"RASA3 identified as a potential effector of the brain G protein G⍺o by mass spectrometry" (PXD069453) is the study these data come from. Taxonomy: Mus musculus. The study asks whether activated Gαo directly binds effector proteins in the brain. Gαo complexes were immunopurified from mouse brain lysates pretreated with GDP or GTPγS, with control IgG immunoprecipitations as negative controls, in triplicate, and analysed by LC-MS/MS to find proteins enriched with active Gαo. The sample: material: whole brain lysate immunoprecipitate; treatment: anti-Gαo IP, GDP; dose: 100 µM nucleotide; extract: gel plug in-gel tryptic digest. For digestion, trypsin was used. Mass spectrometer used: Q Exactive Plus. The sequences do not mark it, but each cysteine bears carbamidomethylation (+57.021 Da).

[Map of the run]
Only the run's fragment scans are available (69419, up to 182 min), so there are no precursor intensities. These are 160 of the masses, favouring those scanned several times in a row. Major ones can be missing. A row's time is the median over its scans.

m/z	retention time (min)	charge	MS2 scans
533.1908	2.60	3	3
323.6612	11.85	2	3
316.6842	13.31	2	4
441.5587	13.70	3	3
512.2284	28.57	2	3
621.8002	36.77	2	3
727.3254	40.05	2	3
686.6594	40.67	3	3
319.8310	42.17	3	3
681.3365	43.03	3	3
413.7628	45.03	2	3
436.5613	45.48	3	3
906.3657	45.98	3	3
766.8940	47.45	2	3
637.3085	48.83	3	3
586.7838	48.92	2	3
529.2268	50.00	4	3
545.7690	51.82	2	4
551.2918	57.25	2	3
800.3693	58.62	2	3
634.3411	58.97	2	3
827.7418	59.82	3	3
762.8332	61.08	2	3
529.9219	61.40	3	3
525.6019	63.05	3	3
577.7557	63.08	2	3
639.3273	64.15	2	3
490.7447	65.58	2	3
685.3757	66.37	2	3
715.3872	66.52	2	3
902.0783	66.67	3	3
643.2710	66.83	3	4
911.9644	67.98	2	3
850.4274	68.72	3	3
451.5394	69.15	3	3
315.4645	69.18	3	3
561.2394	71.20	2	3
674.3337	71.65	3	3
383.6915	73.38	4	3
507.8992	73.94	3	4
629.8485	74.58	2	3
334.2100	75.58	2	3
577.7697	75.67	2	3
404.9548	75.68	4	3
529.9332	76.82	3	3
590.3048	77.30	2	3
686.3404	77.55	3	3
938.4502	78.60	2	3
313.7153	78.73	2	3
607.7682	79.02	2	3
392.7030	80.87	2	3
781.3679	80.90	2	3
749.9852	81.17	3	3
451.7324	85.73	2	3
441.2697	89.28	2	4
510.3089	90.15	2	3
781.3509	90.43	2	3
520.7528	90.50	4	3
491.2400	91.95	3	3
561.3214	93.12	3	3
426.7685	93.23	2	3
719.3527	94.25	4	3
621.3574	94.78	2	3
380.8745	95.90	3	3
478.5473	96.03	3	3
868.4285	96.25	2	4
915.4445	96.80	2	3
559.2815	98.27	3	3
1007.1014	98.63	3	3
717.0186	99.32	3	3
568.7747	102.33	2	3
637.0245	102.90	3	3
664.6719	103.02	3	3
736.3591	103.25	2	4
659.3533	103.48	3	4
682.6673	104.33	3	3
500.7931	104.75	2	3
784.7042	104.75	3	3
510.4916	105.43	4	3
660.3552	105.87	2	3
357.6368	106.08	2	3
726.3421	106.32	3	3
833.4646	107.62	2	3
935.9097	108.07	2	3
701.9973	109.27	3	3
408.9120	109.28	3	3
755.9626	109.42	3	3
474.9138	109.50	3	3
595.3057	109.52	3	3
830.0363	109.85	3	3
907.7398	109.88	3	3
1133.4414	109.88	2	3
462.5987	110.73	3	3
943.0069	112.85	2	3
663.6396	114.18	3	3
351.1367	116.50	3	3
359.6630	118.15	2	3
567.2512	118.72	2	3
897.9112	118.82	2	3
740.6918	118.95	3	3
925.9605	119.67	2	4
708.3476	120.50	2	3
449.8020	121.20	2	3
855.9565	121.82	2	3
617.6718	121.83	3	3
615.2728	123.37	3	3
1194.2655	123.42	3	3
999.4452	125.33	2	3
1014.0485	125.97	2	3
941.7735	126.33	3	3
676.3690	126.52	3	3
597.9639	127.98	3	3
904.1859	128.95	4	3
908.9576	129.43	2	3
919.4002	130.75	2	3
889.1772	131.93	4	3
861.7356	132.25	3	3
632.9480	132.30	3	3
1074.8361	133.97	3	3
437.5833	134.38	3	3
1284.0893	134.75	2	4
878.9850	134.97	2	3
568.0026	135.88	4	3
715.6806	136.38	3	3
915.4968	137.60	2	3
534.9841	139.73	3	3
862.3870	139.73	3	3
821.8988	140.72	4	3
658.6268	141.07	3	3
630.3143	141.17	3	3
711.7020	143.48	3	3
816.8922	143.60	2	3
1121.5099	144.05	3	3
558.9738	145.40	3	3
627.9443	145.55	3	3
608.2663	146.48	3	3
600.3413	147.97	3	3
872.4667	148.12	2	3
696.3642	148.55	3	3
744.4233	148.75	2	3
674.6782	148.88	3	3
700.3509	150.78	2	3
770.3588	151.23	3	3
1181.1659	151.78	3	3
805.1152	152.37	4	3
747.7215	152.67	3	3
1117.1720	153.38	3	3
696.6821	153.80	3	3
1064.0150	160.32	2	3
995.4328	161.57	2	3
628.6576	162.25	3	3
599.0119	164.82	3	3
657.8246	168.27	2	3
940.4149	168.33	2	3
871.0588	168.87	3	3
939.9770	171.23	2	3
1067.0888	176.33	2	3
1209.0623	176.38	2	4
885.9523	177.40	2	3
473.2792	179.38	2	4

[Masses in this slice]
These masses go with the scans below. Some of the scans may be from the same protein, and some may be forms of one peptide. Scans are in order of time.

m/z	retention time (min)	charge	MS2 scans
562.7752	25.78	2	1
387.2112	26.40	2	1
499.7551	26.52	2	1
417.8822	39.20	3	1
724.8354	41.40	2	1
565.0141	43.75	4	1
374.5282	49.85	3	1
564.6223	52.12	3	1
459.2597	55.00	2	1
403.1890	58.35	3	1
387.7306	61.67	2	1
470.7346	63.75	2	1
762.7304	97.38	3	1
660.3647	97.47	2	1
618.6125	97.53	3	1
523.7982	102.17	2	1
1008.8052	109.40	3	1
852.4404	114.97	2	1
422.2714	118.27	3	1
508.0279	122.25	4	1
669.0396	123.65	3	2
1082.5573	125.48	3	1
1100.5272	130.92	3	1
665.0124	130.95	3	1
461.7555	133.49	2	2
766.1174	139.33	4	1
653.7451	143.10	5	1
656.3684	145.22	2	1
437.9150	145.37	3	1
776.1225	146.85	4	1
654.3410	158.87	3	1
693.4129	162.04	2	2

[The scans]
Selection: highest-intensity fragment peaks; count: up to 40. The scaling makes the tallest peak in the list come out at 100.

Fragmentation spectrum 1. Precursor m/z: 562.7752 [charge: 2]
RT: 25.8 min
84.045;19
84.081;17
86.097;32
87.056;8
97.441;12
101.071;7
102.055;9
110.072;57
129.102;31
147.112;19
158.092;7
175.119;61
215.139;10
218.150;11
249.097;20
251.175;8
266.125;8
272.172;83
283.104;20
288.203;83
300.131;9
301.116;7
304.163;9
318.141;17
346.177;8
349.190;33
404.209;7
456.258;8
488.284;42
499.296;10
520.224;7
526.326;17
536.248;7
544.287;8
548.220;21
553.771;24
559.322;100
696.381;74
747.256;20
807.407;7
Suggested sequence: EGNQHAAELR [almost certain, 99%]
Protein: Neurofibromin (Nf1, Q04690)
Assignments: y1 +R 175.12, y2 +L 288.20, y4 +AE 488.28, y5 +A 559.32, y6 +H 696.38, b3 +EGN 301.12, y1-17 158.09, y7-17 807.41, y7-17^2+ 404.21, b3-18 283.10, b5-18 548.22, a1 102.06, parent-18^2+ 553.77, int(QH) 266.13, int(GNQ) 300.13, imm(E-18) 84.05, imm(L/I) 86.10, imm(N) 87.06, imm(Q) 101.07, imm(H) 110.07

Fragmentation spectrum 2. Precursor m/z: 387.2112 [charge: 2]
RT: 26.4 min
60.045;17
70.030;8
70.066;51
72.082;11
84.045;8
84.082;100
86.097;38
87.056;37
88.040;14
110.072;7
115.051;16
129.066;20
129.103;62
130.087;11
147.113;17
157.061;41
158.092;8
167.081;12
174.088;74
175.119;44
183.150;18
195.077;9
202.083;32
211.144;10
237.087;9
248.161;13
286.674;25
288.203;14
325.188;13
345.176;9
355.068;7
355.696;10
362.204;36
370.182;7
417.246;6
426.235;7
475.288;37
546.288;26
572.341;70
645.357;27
Suggested sequence: NSPINTK [almost certain, 99%]
Protein: Actin-related protein 2/3 complex subunit 5-like protein (Arpc5l, Q9D898)
Assignments: y1 +K 147.11, y2 +T 248.16, y3 +N 362.20, y4 +I 475.29, y5 +P 572.34, y5^2+ 286.67, b2 +NS 202.08, y1-18 129.10, y1-17 130.09, y3-17 345.18, a1 87.06, a2 174.09, int(PI-28) 183.15, int(PI) 211.14, int(PIN) 325.19, int(PINT) 426.24, imm(S) 60.05, imm(P) 70.07, imm(K-17) 84.08, imm(L/I) 86.10

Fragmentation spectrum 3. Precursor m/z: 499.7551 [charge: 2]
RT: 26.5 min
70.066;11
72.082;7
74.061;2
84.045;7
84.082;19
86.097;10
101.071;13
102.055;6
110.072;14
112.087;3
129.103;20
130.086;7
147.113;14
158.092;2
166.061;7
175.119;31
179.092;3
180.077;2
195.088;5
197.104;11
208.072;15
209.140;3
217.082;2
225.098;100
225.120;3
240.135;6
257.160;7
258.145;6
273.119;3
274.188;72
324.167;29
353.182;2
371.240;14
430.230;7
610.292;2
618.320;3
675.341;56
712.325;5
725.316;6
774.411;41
Suggested sequence: SHVGSAADVR [almost certain, 99%]
Protein: Liprin-alpha 4 (Ppfia4, B8QI36)
Assignments: y1 +R 175.12, y2 +V 274.19, y6 618.32, y7 +G 675.34, y8 +V 774.41, b2 +SH 225.10, b3 +V 324.17, b7 610.29, b8 +D 725.32, y1-17 158.09, y2-17 257.16, a2 197.10, imm(V) 72.08, imm(H) 110.07, imm(R-17) 112.09

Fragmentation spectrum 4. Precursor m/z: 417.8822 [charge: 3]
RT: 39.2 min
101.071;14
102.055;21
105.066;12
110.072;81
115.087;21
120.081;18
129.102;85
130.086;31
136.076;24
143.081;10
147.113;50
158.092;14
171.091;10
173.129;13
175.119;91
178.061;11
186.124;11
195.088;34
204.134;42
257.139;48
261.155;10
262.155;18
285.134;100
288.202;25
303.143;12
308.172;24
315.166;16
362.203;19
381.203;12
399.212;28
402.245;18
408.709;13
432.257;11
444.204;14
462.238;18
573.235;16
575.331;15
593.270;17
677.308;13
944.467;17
Suggested sequence: LGHPGLSQEEGK [highly likely, 90%]
Protein: Liprin-alpha 4 (Ppfia4, B8QI36)
Assignments: y1 +K 147.11, y2 +G 204.13, y6 677.31, y9 +PGL 944.47, b3 +LGH 308.17, b6 +PGL 575.33, y1-18 129.10, y1-17 130.09, y2-18 186.12, y3-18 315.17, y4-18 444.20, imm(Q) 101.07, imm(E) 102.06, imm(H) 110.07

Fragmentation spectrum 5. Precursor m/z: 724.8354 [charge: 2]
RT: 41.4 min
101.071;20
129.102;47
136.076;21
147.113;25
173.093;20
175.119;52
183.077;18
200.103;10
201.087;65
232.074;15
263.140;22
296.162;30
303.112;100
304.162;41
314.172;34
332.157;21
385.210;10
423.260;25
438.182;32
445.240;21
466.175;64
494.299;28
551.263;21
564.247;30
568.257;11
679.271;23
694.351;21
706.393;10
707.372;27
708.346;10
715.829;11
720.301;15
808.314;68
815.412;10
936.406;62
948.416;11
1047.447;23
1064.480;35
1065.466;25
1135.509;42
Suggested sequence: EALAQKEDMEER [almost certain, 99%]
Protein: Liprin-alpha 4 (Ppfia4, B8QI36)
Assignments: y1 +R 175.12, y2 +E 304.16, y4 +ME 564.25, y5 +D 679.27, y6 +E 808.31, y7 +K 936.41, y8 +Q 1064.48, y9 +A 1135.51, y9^2+ 568.26, b2 +EA 201.09, b3 +L 314.17, b4 +A 385.21, y8-17 1047.45, b2-18 183.08, b3-18 296.16, a2 173.09, parent-18^2+ 715.83, int(AQ) 200.10, imm(Q) 101.07

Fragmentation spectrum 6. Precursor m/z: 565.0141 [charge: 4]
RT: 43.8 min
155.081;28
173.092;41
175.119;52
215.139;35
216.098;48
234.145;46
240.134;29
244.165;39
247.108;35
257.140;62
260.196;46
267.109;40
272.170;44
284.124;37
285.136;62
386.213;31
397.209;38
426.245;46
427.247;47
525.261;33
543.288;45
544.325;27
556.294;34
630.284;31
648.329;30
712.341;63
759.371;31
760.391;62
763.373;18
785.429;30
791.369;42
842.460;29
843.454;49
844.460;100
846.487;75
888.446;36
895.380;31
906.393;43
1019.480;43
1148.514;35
Suggested sequence: FKQTTGSGSSQELDHEQYSK [highly likely, 90%]
Protein: Regulating synaptic membrane exocytosis protein 1 (Rims1, Q99NE5)
Assignments: y2 +SK 234.15, y3 +Y 397.21, y4 +Q 525.26, y6 +HE 791.37, y7 +D 906.39, y8 +L 1019.48, y9 +E 1148.51, y10-17^2+ 630.28, b3-18 386.21

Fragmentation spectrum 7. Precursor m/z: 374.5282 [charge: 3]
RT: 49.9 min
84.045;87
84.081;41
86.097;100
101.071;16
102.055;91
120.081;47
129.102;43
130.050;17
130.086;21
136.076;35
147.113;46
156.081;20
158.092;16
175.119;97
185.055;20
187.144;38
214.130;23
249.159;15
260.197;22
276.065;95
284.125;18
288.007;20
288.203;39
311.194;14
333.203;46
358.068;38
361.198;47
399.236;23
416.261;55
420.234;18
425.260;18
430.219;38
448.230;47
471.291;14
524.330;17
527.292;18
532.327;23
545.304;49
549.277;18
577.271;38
Suggested sequence: RGFSEEQLR [almost certain, 99%]
Protein: Transgelin-3 (Tagln3, Q9R1Q8)
Assignments: y1 +R 175.12, y2 +L 288.20, y3 +Q 416.26, y4 +E 545.30, b2 +RG 214.13, b3 +F 361.20, b4 +S 448.23, b5 +E 577.27, y1-17 158.09, y3-17 399.24, y4-18 527.29, b4-18 430.22, a3 333.20, a4 420.23, a5 549.28, imm(E-18) 84.05, imm(L/I) 86.10, imm(Q) 101.07, imm(E) 102.06, imm(F) 120.08

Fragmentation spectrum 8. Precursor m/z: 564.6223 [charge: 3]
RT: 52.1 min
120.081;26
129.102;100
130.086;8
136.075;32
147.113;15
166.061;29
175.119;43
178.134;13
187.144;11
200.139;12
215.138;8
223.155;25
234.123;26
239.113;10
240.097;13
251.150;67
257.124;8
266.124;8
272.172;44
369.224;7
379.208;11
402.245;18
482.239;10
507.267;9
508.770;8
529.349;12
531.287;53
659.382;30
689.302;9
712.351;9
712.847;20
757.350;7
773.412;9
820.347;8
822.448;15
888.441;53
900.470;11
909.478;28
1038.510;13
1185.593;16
Suggested sequence: LHQQFESYKEQVR [almost certain, 99%]
Protein: Regulating synaptic membrane exocytosis protein 1 (Rims1, Q99NE5)
Assignments: y1 +R 175.12, y3 +QV 402.25, y4 +E 531.29, y5 +K 659.38, y6 +Y 822.45, y7 +S 909.48, y8 +E 1038.51, y9 +F 1185.59, b2 +LH 251.15, b3 +Q 379.21, b4 +Q 507.27, y11-18^2+ 712.35, y11-17^2+ 712.85, a2 223.16, int(QQ) 257.12, int(HQ) 266.12, imm(F) 120.08, imm(Y) 136.08

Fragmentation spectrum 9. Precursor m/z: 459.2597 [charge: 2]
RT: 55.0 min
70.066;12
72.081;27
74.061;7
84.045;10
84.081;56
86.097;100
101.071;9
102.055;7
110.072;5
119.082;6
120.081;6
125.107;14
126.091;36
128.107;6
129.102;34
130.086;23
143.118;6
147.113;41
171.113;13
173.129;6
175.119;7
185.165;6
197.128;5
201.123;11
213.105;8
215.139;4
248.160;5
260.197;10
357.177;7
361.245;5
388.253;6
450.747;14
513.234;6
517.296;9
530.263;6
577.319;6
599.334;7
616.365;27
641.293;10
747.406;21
Suggested sequence: AGVLEMGLK [less likely, 25%]; AVGLEMGLK [less likely, 15%]; something else [about even, 60%]
Protein: Polyunsaturated fatty acid lipoxygenase ALOX12 (Alox12, P39655), if the peptide is right
Assignments for the leading candidate: y1 +K 147.11, y2 +L 260.20, y1-18 129.10, y1-17 130.09, a2 101.07, parent-17^2+ 450.75, imm(V) 72.08, imm(E-18) 84.05, imm(K-17) 84.08, imm(L/I) 86.10, imm(E) 102.06

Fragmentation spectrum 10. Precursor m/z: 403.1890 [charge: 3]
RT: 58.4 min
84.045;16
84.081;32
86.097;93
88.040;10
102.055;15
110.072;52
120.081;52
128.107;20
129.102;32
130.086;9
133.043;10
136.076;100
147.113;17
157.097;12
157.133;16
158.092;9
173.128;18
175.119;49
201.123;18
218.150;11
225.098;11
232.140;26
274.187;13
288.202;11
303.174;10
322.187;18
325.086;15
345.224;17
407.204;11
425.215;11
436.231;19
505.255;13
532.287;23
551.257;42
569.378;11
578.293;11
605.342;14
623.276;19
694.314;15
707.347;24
Suggested sequence: HSLSYDCIGR [almost certain, 99%]
Protein: Hydroxymethylglutaryl-CoA synthase, cytoplasmic (Hmgcs1, Q8JZK9)
Assignments: y1 +R 175.12, y2 +G 232.14, y3 +I 345.22, y4 +C 505.26, b2 +HS 225.10, b4 +LS 425.22, y1-17 158.09, b4-18 407.20, int(SL-28) 173.13, int(SL) 201.12, imm(L/I) 86.10, imm(D) 88.04, imm(H) 110.07, imm(C(cam)) 133.04, imm(Y) 136.08

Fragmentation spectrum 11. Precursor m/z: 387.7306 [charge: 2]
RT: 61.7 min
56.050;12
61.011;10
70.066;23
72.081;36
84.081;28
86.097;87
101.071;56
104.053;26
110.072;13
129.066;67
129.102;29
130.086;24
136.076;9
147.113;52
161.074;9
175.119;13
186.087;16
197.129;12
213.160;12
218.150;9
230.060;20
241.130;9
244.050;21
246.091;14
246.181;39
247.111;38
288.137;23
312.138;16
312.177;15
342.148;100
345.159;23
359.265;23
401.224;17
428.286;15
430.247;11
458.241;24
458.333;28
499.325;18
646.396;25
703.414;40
Suggested sequence: AGGMVLVK [almost certain, 99%]
Protein: SRC kinase signaling inhibitor 1 (Srcin1, Q9QWI6)
Assignments: y1 +K 147.11, y2 +V 246.18, y3 +L 359.27, y4 +V 458.33, y6 +GM 646.40, y7 +G 703.41, b2 +AG 129.07, b3 +G 186.09, y1-18 129.10, y1-17 130.09, a2 101.07, int(VL) 213.16, int(GGM) 246.09, int(GMV) 288.14, int(GGMV) 345.16, int(GMVL) 401.22, imm(V) 72.08, imm(K-17) 84.08, imm(L/I) 86.10, imm(M) 104.05

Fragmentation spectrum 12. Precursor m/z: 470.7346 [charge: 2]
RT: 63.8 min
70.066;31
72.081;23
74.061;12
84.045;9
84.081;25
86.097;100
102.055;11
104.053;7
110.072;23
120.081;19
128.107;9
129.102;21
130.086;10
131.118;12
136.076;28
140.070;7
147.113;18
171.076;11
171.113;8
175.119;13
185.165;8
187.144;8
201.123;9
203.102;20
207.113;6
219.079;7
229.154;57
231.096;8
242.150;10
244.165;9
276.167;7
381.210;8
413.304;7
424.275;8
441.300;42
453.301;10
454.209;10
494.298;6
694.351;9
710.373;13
Suggested sequence: TETDLSFK [more likely than not, 65%]; something else [less likely, 35%]
Protein: Proto-oncogene tyrosine-protein kinase Src (Src, P05480), if the peptide is right
Assignments: y1 +K 147.11, y3 +SF 381.21, y4 +L 494.30, y6 +TD 710.37, b2 +TE 231.10, y1-18 129.10, y1-17 130.09, a1 74.06, a2 203.10, imm(E-18) 84.05, imm(K-17) 84.08, imm(L/I) 86.10, imm(E) 102.06, imm(F) 120.08

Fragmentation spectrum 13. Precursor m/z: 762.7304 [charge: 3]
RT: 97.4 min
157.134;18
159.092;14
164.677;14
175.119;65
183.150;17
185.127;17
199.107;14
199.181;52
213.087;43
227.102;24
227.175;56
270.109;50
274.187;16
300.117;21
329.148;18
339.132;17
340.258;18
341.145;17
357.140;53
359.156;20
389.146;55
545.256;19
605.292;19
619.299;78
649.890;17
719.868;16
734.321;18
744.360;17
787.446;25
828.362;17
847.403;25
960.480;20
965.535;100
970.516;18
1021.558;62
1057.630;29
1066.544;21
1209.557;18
Suggested sequence: GPDSPLLQRPQHLIDQGQMR [highly likely, 90%]
Protein: Brefeldin A-inhibited guanine nucleotide-exchange protein 3 (Arfgef3, Q3UGY8)
Assignments: y1 +R 175.12, y5 619.30, y6 +D 734.32, y7 +I 847.40, y8 +L 960.48, y16^2+ 965.54, y18^2+ +DS 1066.54, b3 +GPD 270.11, b4 +S 357.14, y6-17^2+ 359.16, b4-18 339.13, a4 329.15, int(LL-28) 199.18, int(PD) 213.09, int(LL) 227.18, int(PDS) 300.12

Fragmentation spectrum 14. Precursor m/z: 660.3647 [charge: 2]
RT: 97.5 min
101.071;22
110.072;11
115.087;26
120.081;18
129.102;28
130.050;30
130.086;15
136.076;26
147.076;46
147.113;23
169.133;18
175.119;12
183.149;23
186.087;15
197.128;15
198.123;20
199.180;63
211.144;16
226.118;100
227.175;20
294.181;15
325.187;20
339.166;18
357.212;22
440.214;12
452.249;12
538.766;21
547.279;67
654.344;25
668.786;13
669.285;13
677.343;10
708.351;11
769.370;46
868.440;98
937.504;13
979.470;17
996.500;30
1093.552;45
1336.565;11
Suggested sequence: LLPQVDTTGTFK [almost certain, 99%]
Protein: Long-chain fatty acid transport protein 1 (Slc27a1, Q60714)
Assignments: y1 +K 147.11, y2 +F 294.18, y4 +GT 452.25, y6 +TT 654.34, y7 +D 769.37, y8 +V 868.44, y9 +Q 996.50, y10 +P 1093.55, y10^2+ 547.28, b2 +LL 227.18, y1-18 129.10, y1-17 130.09, y9-17 979.47, y10-17^2+ 538.77, a2 199.18, int(LP-28) 183.15, int(PQ-28) 198.12, int(LP) 211.14, int(PQ) 226.12, int(PQV) 325.19, int(PQVD) 440.21, imm(Q) 101.07, imm(F) 120.08

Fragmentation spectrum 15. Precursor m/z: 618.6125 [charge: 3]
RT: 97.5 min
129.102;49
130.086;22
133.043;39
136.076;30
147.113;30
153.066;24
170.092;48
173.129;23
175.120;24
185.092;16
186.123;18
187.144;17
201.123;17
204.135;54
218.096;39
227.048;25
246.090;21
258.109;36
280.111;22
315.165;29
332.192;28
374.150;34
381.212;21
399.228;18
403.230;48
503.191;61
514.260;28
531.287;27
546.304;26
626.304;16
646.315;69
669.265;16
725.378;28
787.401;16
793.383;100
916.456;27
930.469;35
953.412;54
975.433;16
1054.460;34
Suggested sequence: NMQEPSLTCFDQAQGK [almost certain, 99%]
Protein: Regulator of G-protein signaling 8 (Rgs8, Q8BXT1)
Assignments: y1 +K 147.11, y2 +G 204.14, y3 +Q 332.19, y4 +A 403.23, y5 +Q 531.29, y6 +D 646.32, y7 +F 793.38, y8 +C 953.41, y9 +T 1054.46, b2 +NM 246.09, b3 +Q 374.15, b4 +E 503.19, y1-18 129.10, y1-17 130.09, y2-18 186.12, y3-17 315.17, y5-17 514.26, b6-18 669.27, a2 218.10, int(SL-28) 173.13, int(PS) 185.09, int(SL) 201.12, int(QE) 258.11, imm(C(cam)) 133.04

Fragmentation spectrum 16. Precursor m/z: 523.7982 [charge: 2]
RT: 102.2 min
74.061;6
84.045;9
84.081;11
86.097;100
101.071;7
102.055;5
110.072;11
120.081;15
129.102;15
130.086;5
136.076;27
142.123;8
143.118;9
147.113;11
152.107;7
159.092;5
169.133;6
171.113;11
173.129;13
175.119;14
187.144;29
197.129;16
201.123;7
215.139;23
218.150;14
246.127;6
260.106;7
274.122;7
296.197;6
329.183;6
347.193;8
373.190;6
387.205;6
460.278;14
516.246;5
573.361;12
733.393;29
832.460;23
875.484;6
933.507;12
Suggested sequence: LTVCILEAK [almost certain, 99%]
Protein: Synaptotagmin-2 (Syt2, P46097)
Assignments: y1 +K 147.11, y2 +A 218.15, y3 +E 347.19, y4 +L 460.28, y5 +I 573.36, y6 +C 733.39, y7 +V 832.46, y8 +T 933.51, b2 +LT 215.14, y1-18 129.10, y1-17 130.09, y2-17 201.12, y3-18 329.18, b2-18 197.13, b3-18 296.20, a2 187.14, int(CI-28) 246.13, int(VC) 260.11, int(CI) 274.12, int(VCI) 373.19, int(CIL) 387.21, int(CILE) 516.25, imm(T) 74.06, imm(E-18) 84.05, imm(K-17) 84.08, imm(L/I) 86.10, imm(E) 102.06

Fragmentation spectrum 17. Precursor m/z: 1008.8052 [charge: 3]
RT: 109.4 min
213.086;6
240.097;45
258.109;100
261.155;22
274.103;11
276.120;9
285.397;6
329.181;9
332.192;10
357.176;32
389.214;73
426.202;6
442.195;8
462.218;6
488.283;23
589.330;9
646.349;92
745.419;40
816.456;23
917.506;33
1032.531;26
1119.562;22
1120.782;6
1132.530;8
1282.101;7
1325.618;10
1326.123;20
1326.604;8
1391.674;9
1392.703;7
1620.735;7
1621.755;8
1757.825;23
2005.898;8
Suggested sequence: STSVSGEIYTLEHNDGSQSDTAVGTVGAGGK [almost certain, 99%]
Protein: Regulating synaptic membrane exocytosis protein 1 (Rims1, Q99NE5)
Assignments: y3 +GGK 261.16, y4 +A 332.19, y5 +G 389.21, y6 +V 488.28, y7 +T 589.33, y8 +G 646.35, y9 +V 745.42, y10 +A 816.46, y11 +T 917.51, y12 +D 1032.53, y13 +S 1119.56, y16 +GSQ 1391.67, y18 +ND 1620.74, y23^2+ 1132.53, y26^2+ +GEI 1282.10, y27^2+ +S 1325.62, b3 +STS 276.12, b5 +VS 462.22, b3-18 258.11, b4-18 357.18, int(SGE) 274.10, int(TAVG) 329.18, y27^2+ iso1 1326.12

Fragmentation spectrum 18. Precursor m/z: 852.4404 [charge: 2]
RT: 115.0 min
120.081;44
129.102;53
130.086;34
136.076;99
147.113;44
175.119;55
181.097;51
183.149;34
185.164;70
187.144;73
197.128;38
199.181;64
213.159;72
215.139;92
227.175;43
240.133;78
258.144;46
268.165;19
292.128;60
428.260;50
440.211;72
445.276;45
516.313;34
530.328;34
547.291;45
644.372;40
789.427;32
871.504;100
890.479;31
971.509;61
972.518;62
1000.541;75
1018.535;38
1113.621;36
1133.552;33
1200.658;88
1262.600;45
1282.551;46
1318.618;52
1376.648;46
Suggested sequence: TLLNEDQTCVELIR [highly likely, 90%]
Protein: Sacsin (Sacs, Q9JLC8)
Assignments: y1 +R 175.12, y4 +ELI 530.33, y6 +CV 789.43, y7 +T 890.48, y8 +Q 1018.54, y9 +D 1133.55, y10 +E 1262.60, y11 +N 1376.65, b2 +TL 215.14, b2-18 197.13, a2 187.14

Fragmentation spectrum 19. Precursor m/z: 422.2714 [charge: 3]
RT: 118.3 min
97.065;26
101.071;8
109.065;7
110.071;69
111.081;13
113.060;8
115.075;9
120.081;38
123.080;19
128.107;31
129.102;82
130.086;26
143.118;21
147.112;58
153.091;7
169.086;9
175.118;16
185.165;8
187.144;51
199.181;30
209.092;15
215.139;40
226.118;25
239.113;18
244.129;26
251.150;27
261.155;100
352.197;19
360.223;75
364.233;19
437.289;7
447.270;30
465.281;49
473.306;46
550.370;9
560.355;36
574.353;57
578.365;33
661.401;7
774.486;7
Suggested sequence: ILHTLLTLVNK [almost certain, 99%]
Protein: Neurofibromin (Nf1, Q04690)
Assignments: y1 +K 147.11, y2 +N 261.16, y3 +V 360.22, y4 +L 473.31, y5 +T 574.35, b3 +ILH 364.23, b4 +T 465.28, b5 +L 578.37, y1-18 129.10, y1-17 130.09, y2-17 244.13, b4-18 447.27, b5-18 560.36, b7-18 774.49, a2 199.18, a4 437.29, a5 550.37, int(TL-28) 187.14, int(TL) 215.14, int(HT) 239.11, int(LH) 251.15, int(LHT) 352.20, imm(H) 110.07

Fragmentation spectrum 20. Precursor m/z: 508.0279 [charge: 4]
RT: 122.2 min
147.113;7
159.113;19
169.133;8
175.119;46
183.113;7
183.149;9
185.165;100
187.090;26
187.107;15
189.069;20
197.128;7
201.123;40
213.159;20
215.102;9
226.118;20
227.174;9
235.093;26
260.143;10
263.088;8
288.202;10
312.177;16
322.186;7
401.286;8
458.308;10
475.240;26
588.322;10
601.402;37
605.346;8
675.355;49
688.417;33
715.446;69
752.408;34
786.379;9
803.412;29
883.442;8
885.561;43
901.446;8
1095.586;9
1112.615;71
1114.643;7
Suggested sequence: LVGSVDSMKPVLQSLYHR [highly likely, 90%]
Protein: Brefeldin A-inhibited guanine nucleotide-exchange protein 3 (Arfgef3, Q3UGY8)
Assignments: y1 +R 175.12, y2 +H 312.18, y3 +Y 475.24, y4 +L 588.32, y5 +S 675.36, y6 +Q 803.41, y9 +PVL 1112.62, b2 +LV 213.16, b11-18 1095.59, a2 185.17, int(SV-28) 159.11, int(PV-28) 169.13, int(SL-18) 183.11, int(SV) 187.11, int(PV) 197.13, int(SL) 201.12, int(VD) 215.10, int(MK) 260.14

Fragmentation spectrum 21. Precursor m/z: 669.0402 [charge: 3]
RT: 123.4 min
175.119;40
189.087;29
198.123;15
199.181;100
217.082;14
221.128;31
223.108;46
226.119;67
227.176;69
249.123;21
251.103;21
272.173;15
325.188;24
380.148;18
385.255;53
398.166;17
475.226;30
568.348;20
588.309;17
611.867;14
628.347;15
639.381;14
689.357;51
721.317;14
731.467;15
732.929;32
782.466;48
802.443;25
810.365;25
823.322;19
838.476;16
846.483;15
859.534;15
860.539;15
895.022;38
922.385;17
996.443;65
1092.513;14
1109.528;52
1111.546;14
Suggested sequence: SEPQVEIIVSRPIGDIPR [highly likely, 90%]
Protein: Regulating synaptic membrane exocytosis protein 1 (Rims1, Q99NE5)
Assignments: y1 +R 175.12, y2 +P 272.17, y3 +I 385.26, y11^2+ 611.87, y13^2+ +EI 732.93, y14^2+ +V 782.47, y16^2+ +PQ 895.02, b2 +SE 217.08, a2 189.09, int(PQV) 325.19

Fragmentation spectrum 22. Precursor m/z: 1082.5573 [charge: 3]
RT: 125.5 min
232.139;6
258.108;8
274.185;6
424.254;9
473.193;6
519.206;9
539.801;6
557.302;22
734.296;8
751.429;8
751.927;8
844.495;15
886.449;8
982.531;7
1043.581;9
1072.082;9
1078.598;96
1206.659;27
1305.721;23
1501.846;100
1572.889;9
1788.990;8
Suggested sequence: SSSQEQSLEQGPSLNTAPVVQPHSIQELVR [highly likely, 90%]
Protein: Brefeldin A-inhibited guanine nucleotide-exchange protein 3 (Arfgef3, Q3UGY8)
Assignments: y2 +VR 274.19, y7 844.50, y9 +PH 1078.60, y9^2+ 539.80, y10 +Q 1206.66, y11 +V 1305.72, y13 +PV 1501.85, y13^2+ 751.43, y14 +A 1572.89, b5 519.21, b7 +QS 734.30, int(QE) 258.11, int(PVVQ) 424.25, y13^2+ iso1 751.93

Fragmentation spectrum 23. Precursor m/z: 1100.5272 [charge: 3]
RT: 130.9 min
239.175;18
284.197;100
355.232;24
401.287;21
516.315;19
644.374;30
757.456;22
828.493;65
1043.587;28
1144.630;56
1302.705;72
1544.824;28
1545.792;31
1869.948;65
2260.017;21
Suggested sequence: AVLASMDNENM(ox)HTPDIGGQGTTSQAIQDIIR [about even, 50%]; AVLASM(ox)DNENMHTPDIGGQGTTSQAIQDIIR [about even, 40%]
Protein: Isocitrate dehydrogenase [NAD] subunit gamma 1, mitochondrial (Idh3g, P70404)
Assignments for the leading candidate: y3 +IIR 401.29, y4 +D 516.32, y5 +Q 644.37, y6 +I 757.46, y7 +A 828.49, y9 +SQ 1043.59, y10 +T 1144.63, y12 +GT 1302.71, y15 +GGQ 1544.82, y18 +PDI 1869.95, b3 +AVL 284.20, b4 +A 355.23

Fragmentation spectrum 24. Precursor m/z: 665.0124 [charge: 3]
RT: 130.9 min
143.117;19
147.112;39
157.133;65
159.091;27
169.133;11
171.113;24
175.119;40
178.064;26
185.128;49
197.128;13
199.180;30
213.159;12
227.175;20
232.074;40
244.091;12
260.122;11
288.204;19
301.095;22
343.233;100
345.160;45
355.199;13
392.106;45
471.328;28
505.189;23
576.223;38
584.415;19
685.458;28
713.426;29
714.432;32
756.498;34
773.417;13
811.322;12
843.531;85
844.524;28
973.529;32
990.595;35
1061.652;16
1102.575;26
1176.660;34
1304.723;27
Suggested sequence: LACCALQDAFSATLKPVK [almost certain, 99%]
Protein: Brefeldin A-inhibited guanine nucleotide-exchange protein 3 (Arfgef3, Q3UGY8)
Assignments: y1 +K 147.11, y3 +PV 343.23, y4 +K 471.33, y5 +L 584.42, y6 +T 685.46, y7 +A 756.50, y8 +S 843.53, y9 +F 990.60, y11 +DA 1176.66, y12 +Q 1304.72, b2 +LA 185.13, b3 +C 345.16, b4 +C 505.19, b5 +A 576.22, a2 157.13, int(PV-28) 169.13, int(PV) 197.13, int(AC) 232.07, int(QD) 244.09, int(SAT) 260.12, int(ACC) 392.11

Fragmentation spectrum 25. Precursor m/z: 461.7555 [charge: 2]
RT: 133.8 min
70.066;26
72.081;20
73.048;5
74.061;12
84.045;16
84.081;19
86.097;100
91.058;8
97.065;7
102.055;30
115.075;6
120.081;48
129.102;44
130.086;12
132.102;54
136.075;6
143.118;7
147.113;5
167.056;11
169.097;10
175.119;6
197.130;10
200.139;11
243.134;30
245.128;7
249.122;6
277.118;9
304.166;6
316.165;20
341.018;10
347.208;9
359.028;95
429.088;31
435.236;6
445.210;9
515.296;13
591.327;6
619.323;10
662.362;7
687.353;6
Suggested sequence: AKFPAFEL [almost certain, 99%]
Protein: Glutathione S-transferase LANCL1 (Lancl1, O89112)
Assignments: y1 +L 132.10, b2 +AK 200.14, b3 +F 347.21, b5 +PA 515.30, b6 +F 662.36, y2-18 243.13, int(FPA) 316.17, int(PAFE) 445.21, imm(P) 70.07, imm(E-18) 84.05, imm(K-17) 84.08, imm(L/I) 86.10, imm(E) 102.06, imm(F) 120.08

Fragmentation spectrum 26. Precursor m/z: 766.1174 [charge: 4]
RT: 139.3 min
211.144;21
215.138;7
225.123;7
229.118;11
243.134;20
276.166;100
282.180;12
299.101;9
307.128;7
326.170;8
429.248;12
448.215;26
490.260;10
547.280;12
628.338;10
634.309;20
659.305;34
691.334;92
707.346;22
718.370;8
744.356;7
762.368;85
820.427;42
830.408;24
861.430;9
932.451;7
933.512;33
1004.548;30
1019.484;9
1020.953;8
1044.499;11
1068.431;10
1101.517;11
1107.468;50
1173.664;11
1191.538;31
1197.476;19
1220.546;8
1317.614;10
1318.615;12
Suggested sequence: VDAHGNILLAPMDVHNEMNEVAGSVGDTR [highly likely, 90%]
Protein: Gamma-aminobutyric acid receptor subunit beta-3 (Gabrb3, P63080)
Assignments: y2 +TR 276.17, y4 +GD 448.22, y5 +V 547.28, y6 +S 634.31, y7 +G 691.33, y8 +A 762.37, y9 +V 861.43, b7 707.35, b8 +L 820.43, b9 +L 933.51, b10 +A 1004.55, y8-18 744.36, int(EV) 229.12, int(LAP) 282.18

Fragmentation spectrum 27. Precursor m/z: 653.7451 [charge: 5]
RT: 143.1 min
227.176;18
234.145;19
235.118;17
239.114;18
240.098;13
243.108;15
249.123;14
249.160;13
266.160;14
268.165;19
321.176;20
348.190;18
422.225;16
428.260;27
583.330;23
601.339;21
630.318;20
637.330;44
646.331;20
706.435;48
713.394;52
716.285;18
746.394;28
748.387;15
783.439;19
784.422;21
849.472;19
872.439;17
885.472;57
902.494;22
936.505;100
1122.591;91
Suggested sequence: MATLLAYLGPPEHKPVADTHWSSLNLTSSK [highly likely, 90%]
Protein: Neurofibromin (Nf1, Q04690)
Assignments: y2 +SK 234.15, y3 +S 321.18, y4 +T 422.23, y8 849.47, y9 +S 936.51, y10 +W 1122.59, y11^2+ +H 630.32, b6 601.34, b6-18 583.33, b7-18 746.39, int(LL) 227.18, int(TH) 239.11, int(HK) 266.16, int(LGP) 268.17, int(LAY) 348.19

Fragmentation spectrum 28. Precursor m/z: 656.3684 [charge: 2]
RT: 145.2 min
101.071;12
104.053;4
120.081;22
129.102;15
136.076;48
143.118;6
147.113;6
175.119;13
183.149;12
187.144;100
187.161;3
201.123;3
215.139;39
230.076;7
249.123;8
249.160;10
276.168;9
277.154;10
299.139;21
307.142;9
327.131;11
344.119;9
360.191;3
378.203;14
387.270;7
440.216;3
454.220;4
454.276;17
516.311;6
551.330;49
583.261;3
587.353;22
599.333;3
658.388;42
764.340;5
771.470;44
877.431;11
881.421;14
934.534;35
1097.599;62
Suggested sequence: TIYYLAAELVR [almost certain, 99%]
Protein: Brefeldin A-inhibited guanine nucleotide-exchange protein 3 (Arfgef3, Q3UGY8)
Assignments: y1 +R 175.12, y3 +LV 387.27, y4 +E 516.31, y5 +A 587.35, y6 +A 658.39, y7 +L 771.47, y8 +Y 934.53, y9 +Y 1097.60, b2 +TI 215.14, b3 +Y 378.20, b3-18 360.19, a2 187.14, int(IY-28) 249.16, int(IY) 277.15, int(YY-28) 299.14, int(YY) 327.13, int(IYY) 440.22, imm(Y) 136.08

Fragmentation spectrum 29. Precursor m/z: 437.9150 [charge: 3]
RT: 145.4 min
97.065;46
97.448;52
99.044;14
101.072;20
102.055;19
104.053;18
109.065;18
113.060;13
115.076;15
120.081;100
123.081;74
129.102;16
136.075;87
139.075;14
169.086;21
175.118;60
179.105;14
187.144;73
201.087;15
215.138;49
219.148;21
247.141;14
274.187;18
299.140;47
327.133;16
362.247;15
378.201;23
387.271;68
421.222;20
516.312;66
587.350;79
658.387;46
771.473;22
The same neutral mass as scan 28, in a different charge state and at about the same time. Recurring here: that scan's b2, b3, y1, y3, y4, y5, y6 and y7.
Suggested sequence: TIYYLAAELVR [almost certain, 99%]
Protein: Brefeldin A-inhibited guanine nucleotide-exchange protein 3 (Arfgef3, Q3UGY8)
Assignments: y1 +R 175.12, y2 +V 274.19, y3 +L 387.27, y4 +E 516.31, y5 +A 587.35, y6 +A 658.39, y7 +L 771.47, b2 +TI 215.14, b3 +Y 378.20, a2 187.14, int(AE) 201.09, int(YY-28) 299.14, int(YY) 327.13, imm(E) 102.06, imm(Y) 136.08

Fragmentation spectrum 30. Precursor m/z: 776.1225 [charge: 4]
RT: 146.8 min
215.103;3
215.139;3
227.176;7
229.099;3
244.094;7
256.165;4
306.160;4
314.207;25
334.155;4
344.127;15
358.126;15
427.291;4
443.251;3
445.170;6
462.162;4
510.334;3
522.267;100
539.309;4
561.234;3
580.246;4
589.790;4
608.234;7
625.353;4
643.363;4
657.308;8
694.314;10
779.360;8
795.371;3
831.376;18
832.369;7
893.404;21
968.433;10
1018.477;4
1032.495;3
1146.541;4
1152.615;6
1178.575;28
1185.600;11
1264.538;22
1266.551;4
Suggested sequence: SLLLTDISMENVPMDTYPIHHGDPSYR [highly likely, 90%]
Protein: Neurofibromin (Nf1, Q04690)
Assignments: y4 522.27, y6 +GD 694.31, y7 +H 831.38, y8 +H 968.43, y10 +PI 1178.58, y10^2+ 589.79, y13^2+ +DTY 779.36, y15^2+ +PM 893.40, b3 +SLL 314.21, b4 +L 427.29, b6 +TD 643.36, b5-18 510.33, b6-18 625.35, int(LT) 215.14, int(LL) 227.18, int(PM) 229.10, int(EN) 244.09, int(PMD) 344.13, int(LLTD) 443.25, int(SMEN) 462.16, int(PMDTY) 608.23, int(PIHHGD) 657.31

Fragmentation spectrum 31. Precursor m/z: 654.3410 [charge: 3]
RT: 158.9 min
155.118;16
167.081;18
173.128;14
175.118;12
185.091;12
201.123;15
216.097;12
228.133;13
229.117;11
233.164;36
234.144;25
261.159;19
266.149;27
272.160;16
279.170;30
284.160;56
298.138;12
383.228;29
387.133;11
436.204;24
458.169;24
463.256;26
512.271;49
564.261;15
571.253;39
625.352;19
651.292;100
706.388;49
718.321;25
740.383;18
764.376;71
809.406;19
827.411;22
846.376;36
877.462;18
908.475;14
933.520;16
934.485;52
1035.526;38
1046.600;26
Suggested sequence: VPSVLTSHSSKM(ox)EAGISSK [highly likely, 90%]
Protein: Uncharacterized protein (Il1bos, Q8C678)
Assignments: y2 +SK 234.14, b3 +VPS 284.16, b4 +V 383.23, b9 908.48, b15^2+ 764.38, b3-18 266.15

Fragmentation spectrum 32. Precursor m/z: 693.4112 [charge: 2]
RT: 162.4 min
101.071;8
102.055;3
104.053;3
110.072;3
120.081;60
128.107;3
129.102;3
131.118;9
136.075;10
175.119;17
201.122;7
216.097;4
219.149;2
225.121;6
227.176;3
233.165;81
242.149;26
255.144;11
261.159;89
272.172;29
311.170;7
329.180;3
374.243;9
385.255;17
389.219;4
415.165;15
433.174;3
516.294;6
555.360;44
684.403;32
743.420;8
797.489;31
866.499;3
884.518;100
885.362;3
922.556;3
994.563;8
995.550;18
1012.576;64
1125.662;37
Suggested sequence: LFIQSLEGLLPR [almost certain, 99%]
Protein: Brefeldin A-inhibited guanine nucleotide-exchange protein 3 (Arfgef3, Q3UGY8)
Assignments: y1 +R 175.12, y2 +P 272.17, y3 +L 385.26, y5 +GL 555.36, y6 +E 684.40, y7 +L 797.49, y8 +S 884.52, y9 +Q 1012.58, y10 +I 1125.66, b2 +LF 261.16, b3 +I 374.24, y2-17 255.14, y9-18 994.56, y9-17 995.55, a2 233.17, int(SL) 201.12, int(QS) 216.10, int(LL) 227.18, int(IQ) 242.15, int(IQS-18) 311.17, int(IQS) 329.18, int(FIQ) 389.22, imm(Q) 101.07, imm(E) 102.06, imm(F) 120.08

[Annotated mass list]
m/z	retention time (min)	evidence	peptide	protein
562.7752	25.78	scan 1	EGNQHAAELR	Nf1
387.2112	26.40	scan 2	NSPINTK	Arpc5l
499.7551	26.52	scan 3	SHVGSAADVR	Ppfia4
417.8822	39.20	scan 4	LGHPGLSQEEGK	Ppfia4
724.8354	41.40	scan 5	EALAQKEDMEER	Ppfia4
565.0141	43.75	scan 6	FKQTTGSGSSQELDHEQYSK	Rims1
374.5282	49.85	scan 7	RGFSEEQLR	Tagln3
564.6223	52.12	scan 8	LHQQFESYKEQVR	Rims1
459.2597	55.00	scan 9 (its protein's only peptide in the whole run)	AGVLEMGLK (only a guess)	Alox12, if the peptide is right (rests on one peptide)
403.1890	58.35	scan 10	HSLSYDCIGR	Hmgcs1
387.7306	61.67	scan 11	AGGMVLVK	Srcin1
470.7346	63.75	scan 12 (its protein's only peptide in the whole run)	TETDLSFK (uncertain)	Src, if the peptide is right (rests on one peptide)
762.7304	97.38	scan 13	GPDSPLLQRPQHLIDQGQMR	Arfgef3
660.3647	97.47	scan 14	LLPQVDTTGTFK	Slc27a1
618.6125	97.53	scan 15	NMQEPSLTCFDQAQGK	Rgs8
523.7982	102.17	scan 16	LTVCILEAK	Syt2
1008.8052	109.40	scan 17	STSVSGEIYTLEHNDGSQSDTAVGTVGAGGK	Rims1
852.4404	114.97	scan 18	TLLNEDQTCVELIR	Sacs
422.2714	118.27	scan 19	ILHTLLTLVNK	Nf1
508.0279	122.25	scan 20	LVGSVDSMKPVLQSLYHR	Arfgef3
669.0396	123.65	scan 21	SEPQVEIIVSRPIGDIPR	Rims1
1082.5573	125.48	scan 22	SSSQEQSLEQGPSLNTAPVVQPHSIQELVR	Arfgef3
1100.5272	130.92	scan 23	AVLASMDNENM(ox)HTPDIGGQGTTSQAIQDIIR (site uncertain)	Idh3g
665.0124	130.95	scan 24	LACCALQDAFSATLKPVK	Arfgef3
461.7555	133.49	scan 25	AKFPAFEL	Lancl1
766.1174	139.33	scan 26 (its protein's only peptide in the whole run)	VDAHGNILLAPMDVHNEMNEVAGSVGDTR	Gabrb3 (rests on one peptide)
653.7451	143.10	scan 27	MATLLAYLGPPEHKPVADTHWSSLNLTSSK	Nf1
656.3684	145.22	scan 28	TIYYLAAELVR	Arfgef3
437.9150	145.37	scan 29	TIYYLAAELVR	Arfgef3
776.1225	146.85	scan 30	SLLLTDISMENVPMDTYPIHHGDPSYR	Nf1
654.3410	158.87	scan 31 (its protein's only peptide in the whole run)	VPSVLTSHSSKM(ox)EAGISSK	Il1bos (rests on one peptide)
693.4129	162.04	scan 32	LFIQSLEGLLPR	Arfgef3

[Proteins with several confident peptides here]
- Scans 1, 19, 27 and 30: 4 peptides of Neurofibromin (Nf1, Q04690). These scans cover residues 126-135, 1541-1570, 2414-2424 and 2462-2488 of its 2841 residues.
- Scans 3, 4 and 5: 3 peptides of Liprin-alpha 4 (Ppfia4, B8QI36). These scans cover residues 286-297, 484-493 and 714-725 of its 1187 residues.
- Scans 6, 8, 17 and 21: 4 peptides of Regulating synaptic membrane exocytosis protein 1 (Rims1, Q99NE5). These scans cover residues 107-119, 516-533, 1073-1092 and 1169-1199 of its 1463 residues.
- Scans 13, 20, 22, 24, 28, 29 and 32: 6 peptides of Brefeldin A-inhibited guanine nucleotide-exchange protein 3 (Arfgef3, Q3UGY8). These scans cover residues 321-349, 671-682, 1056-1085, 1601-1618 and 2051-2070 of its 2170 residues.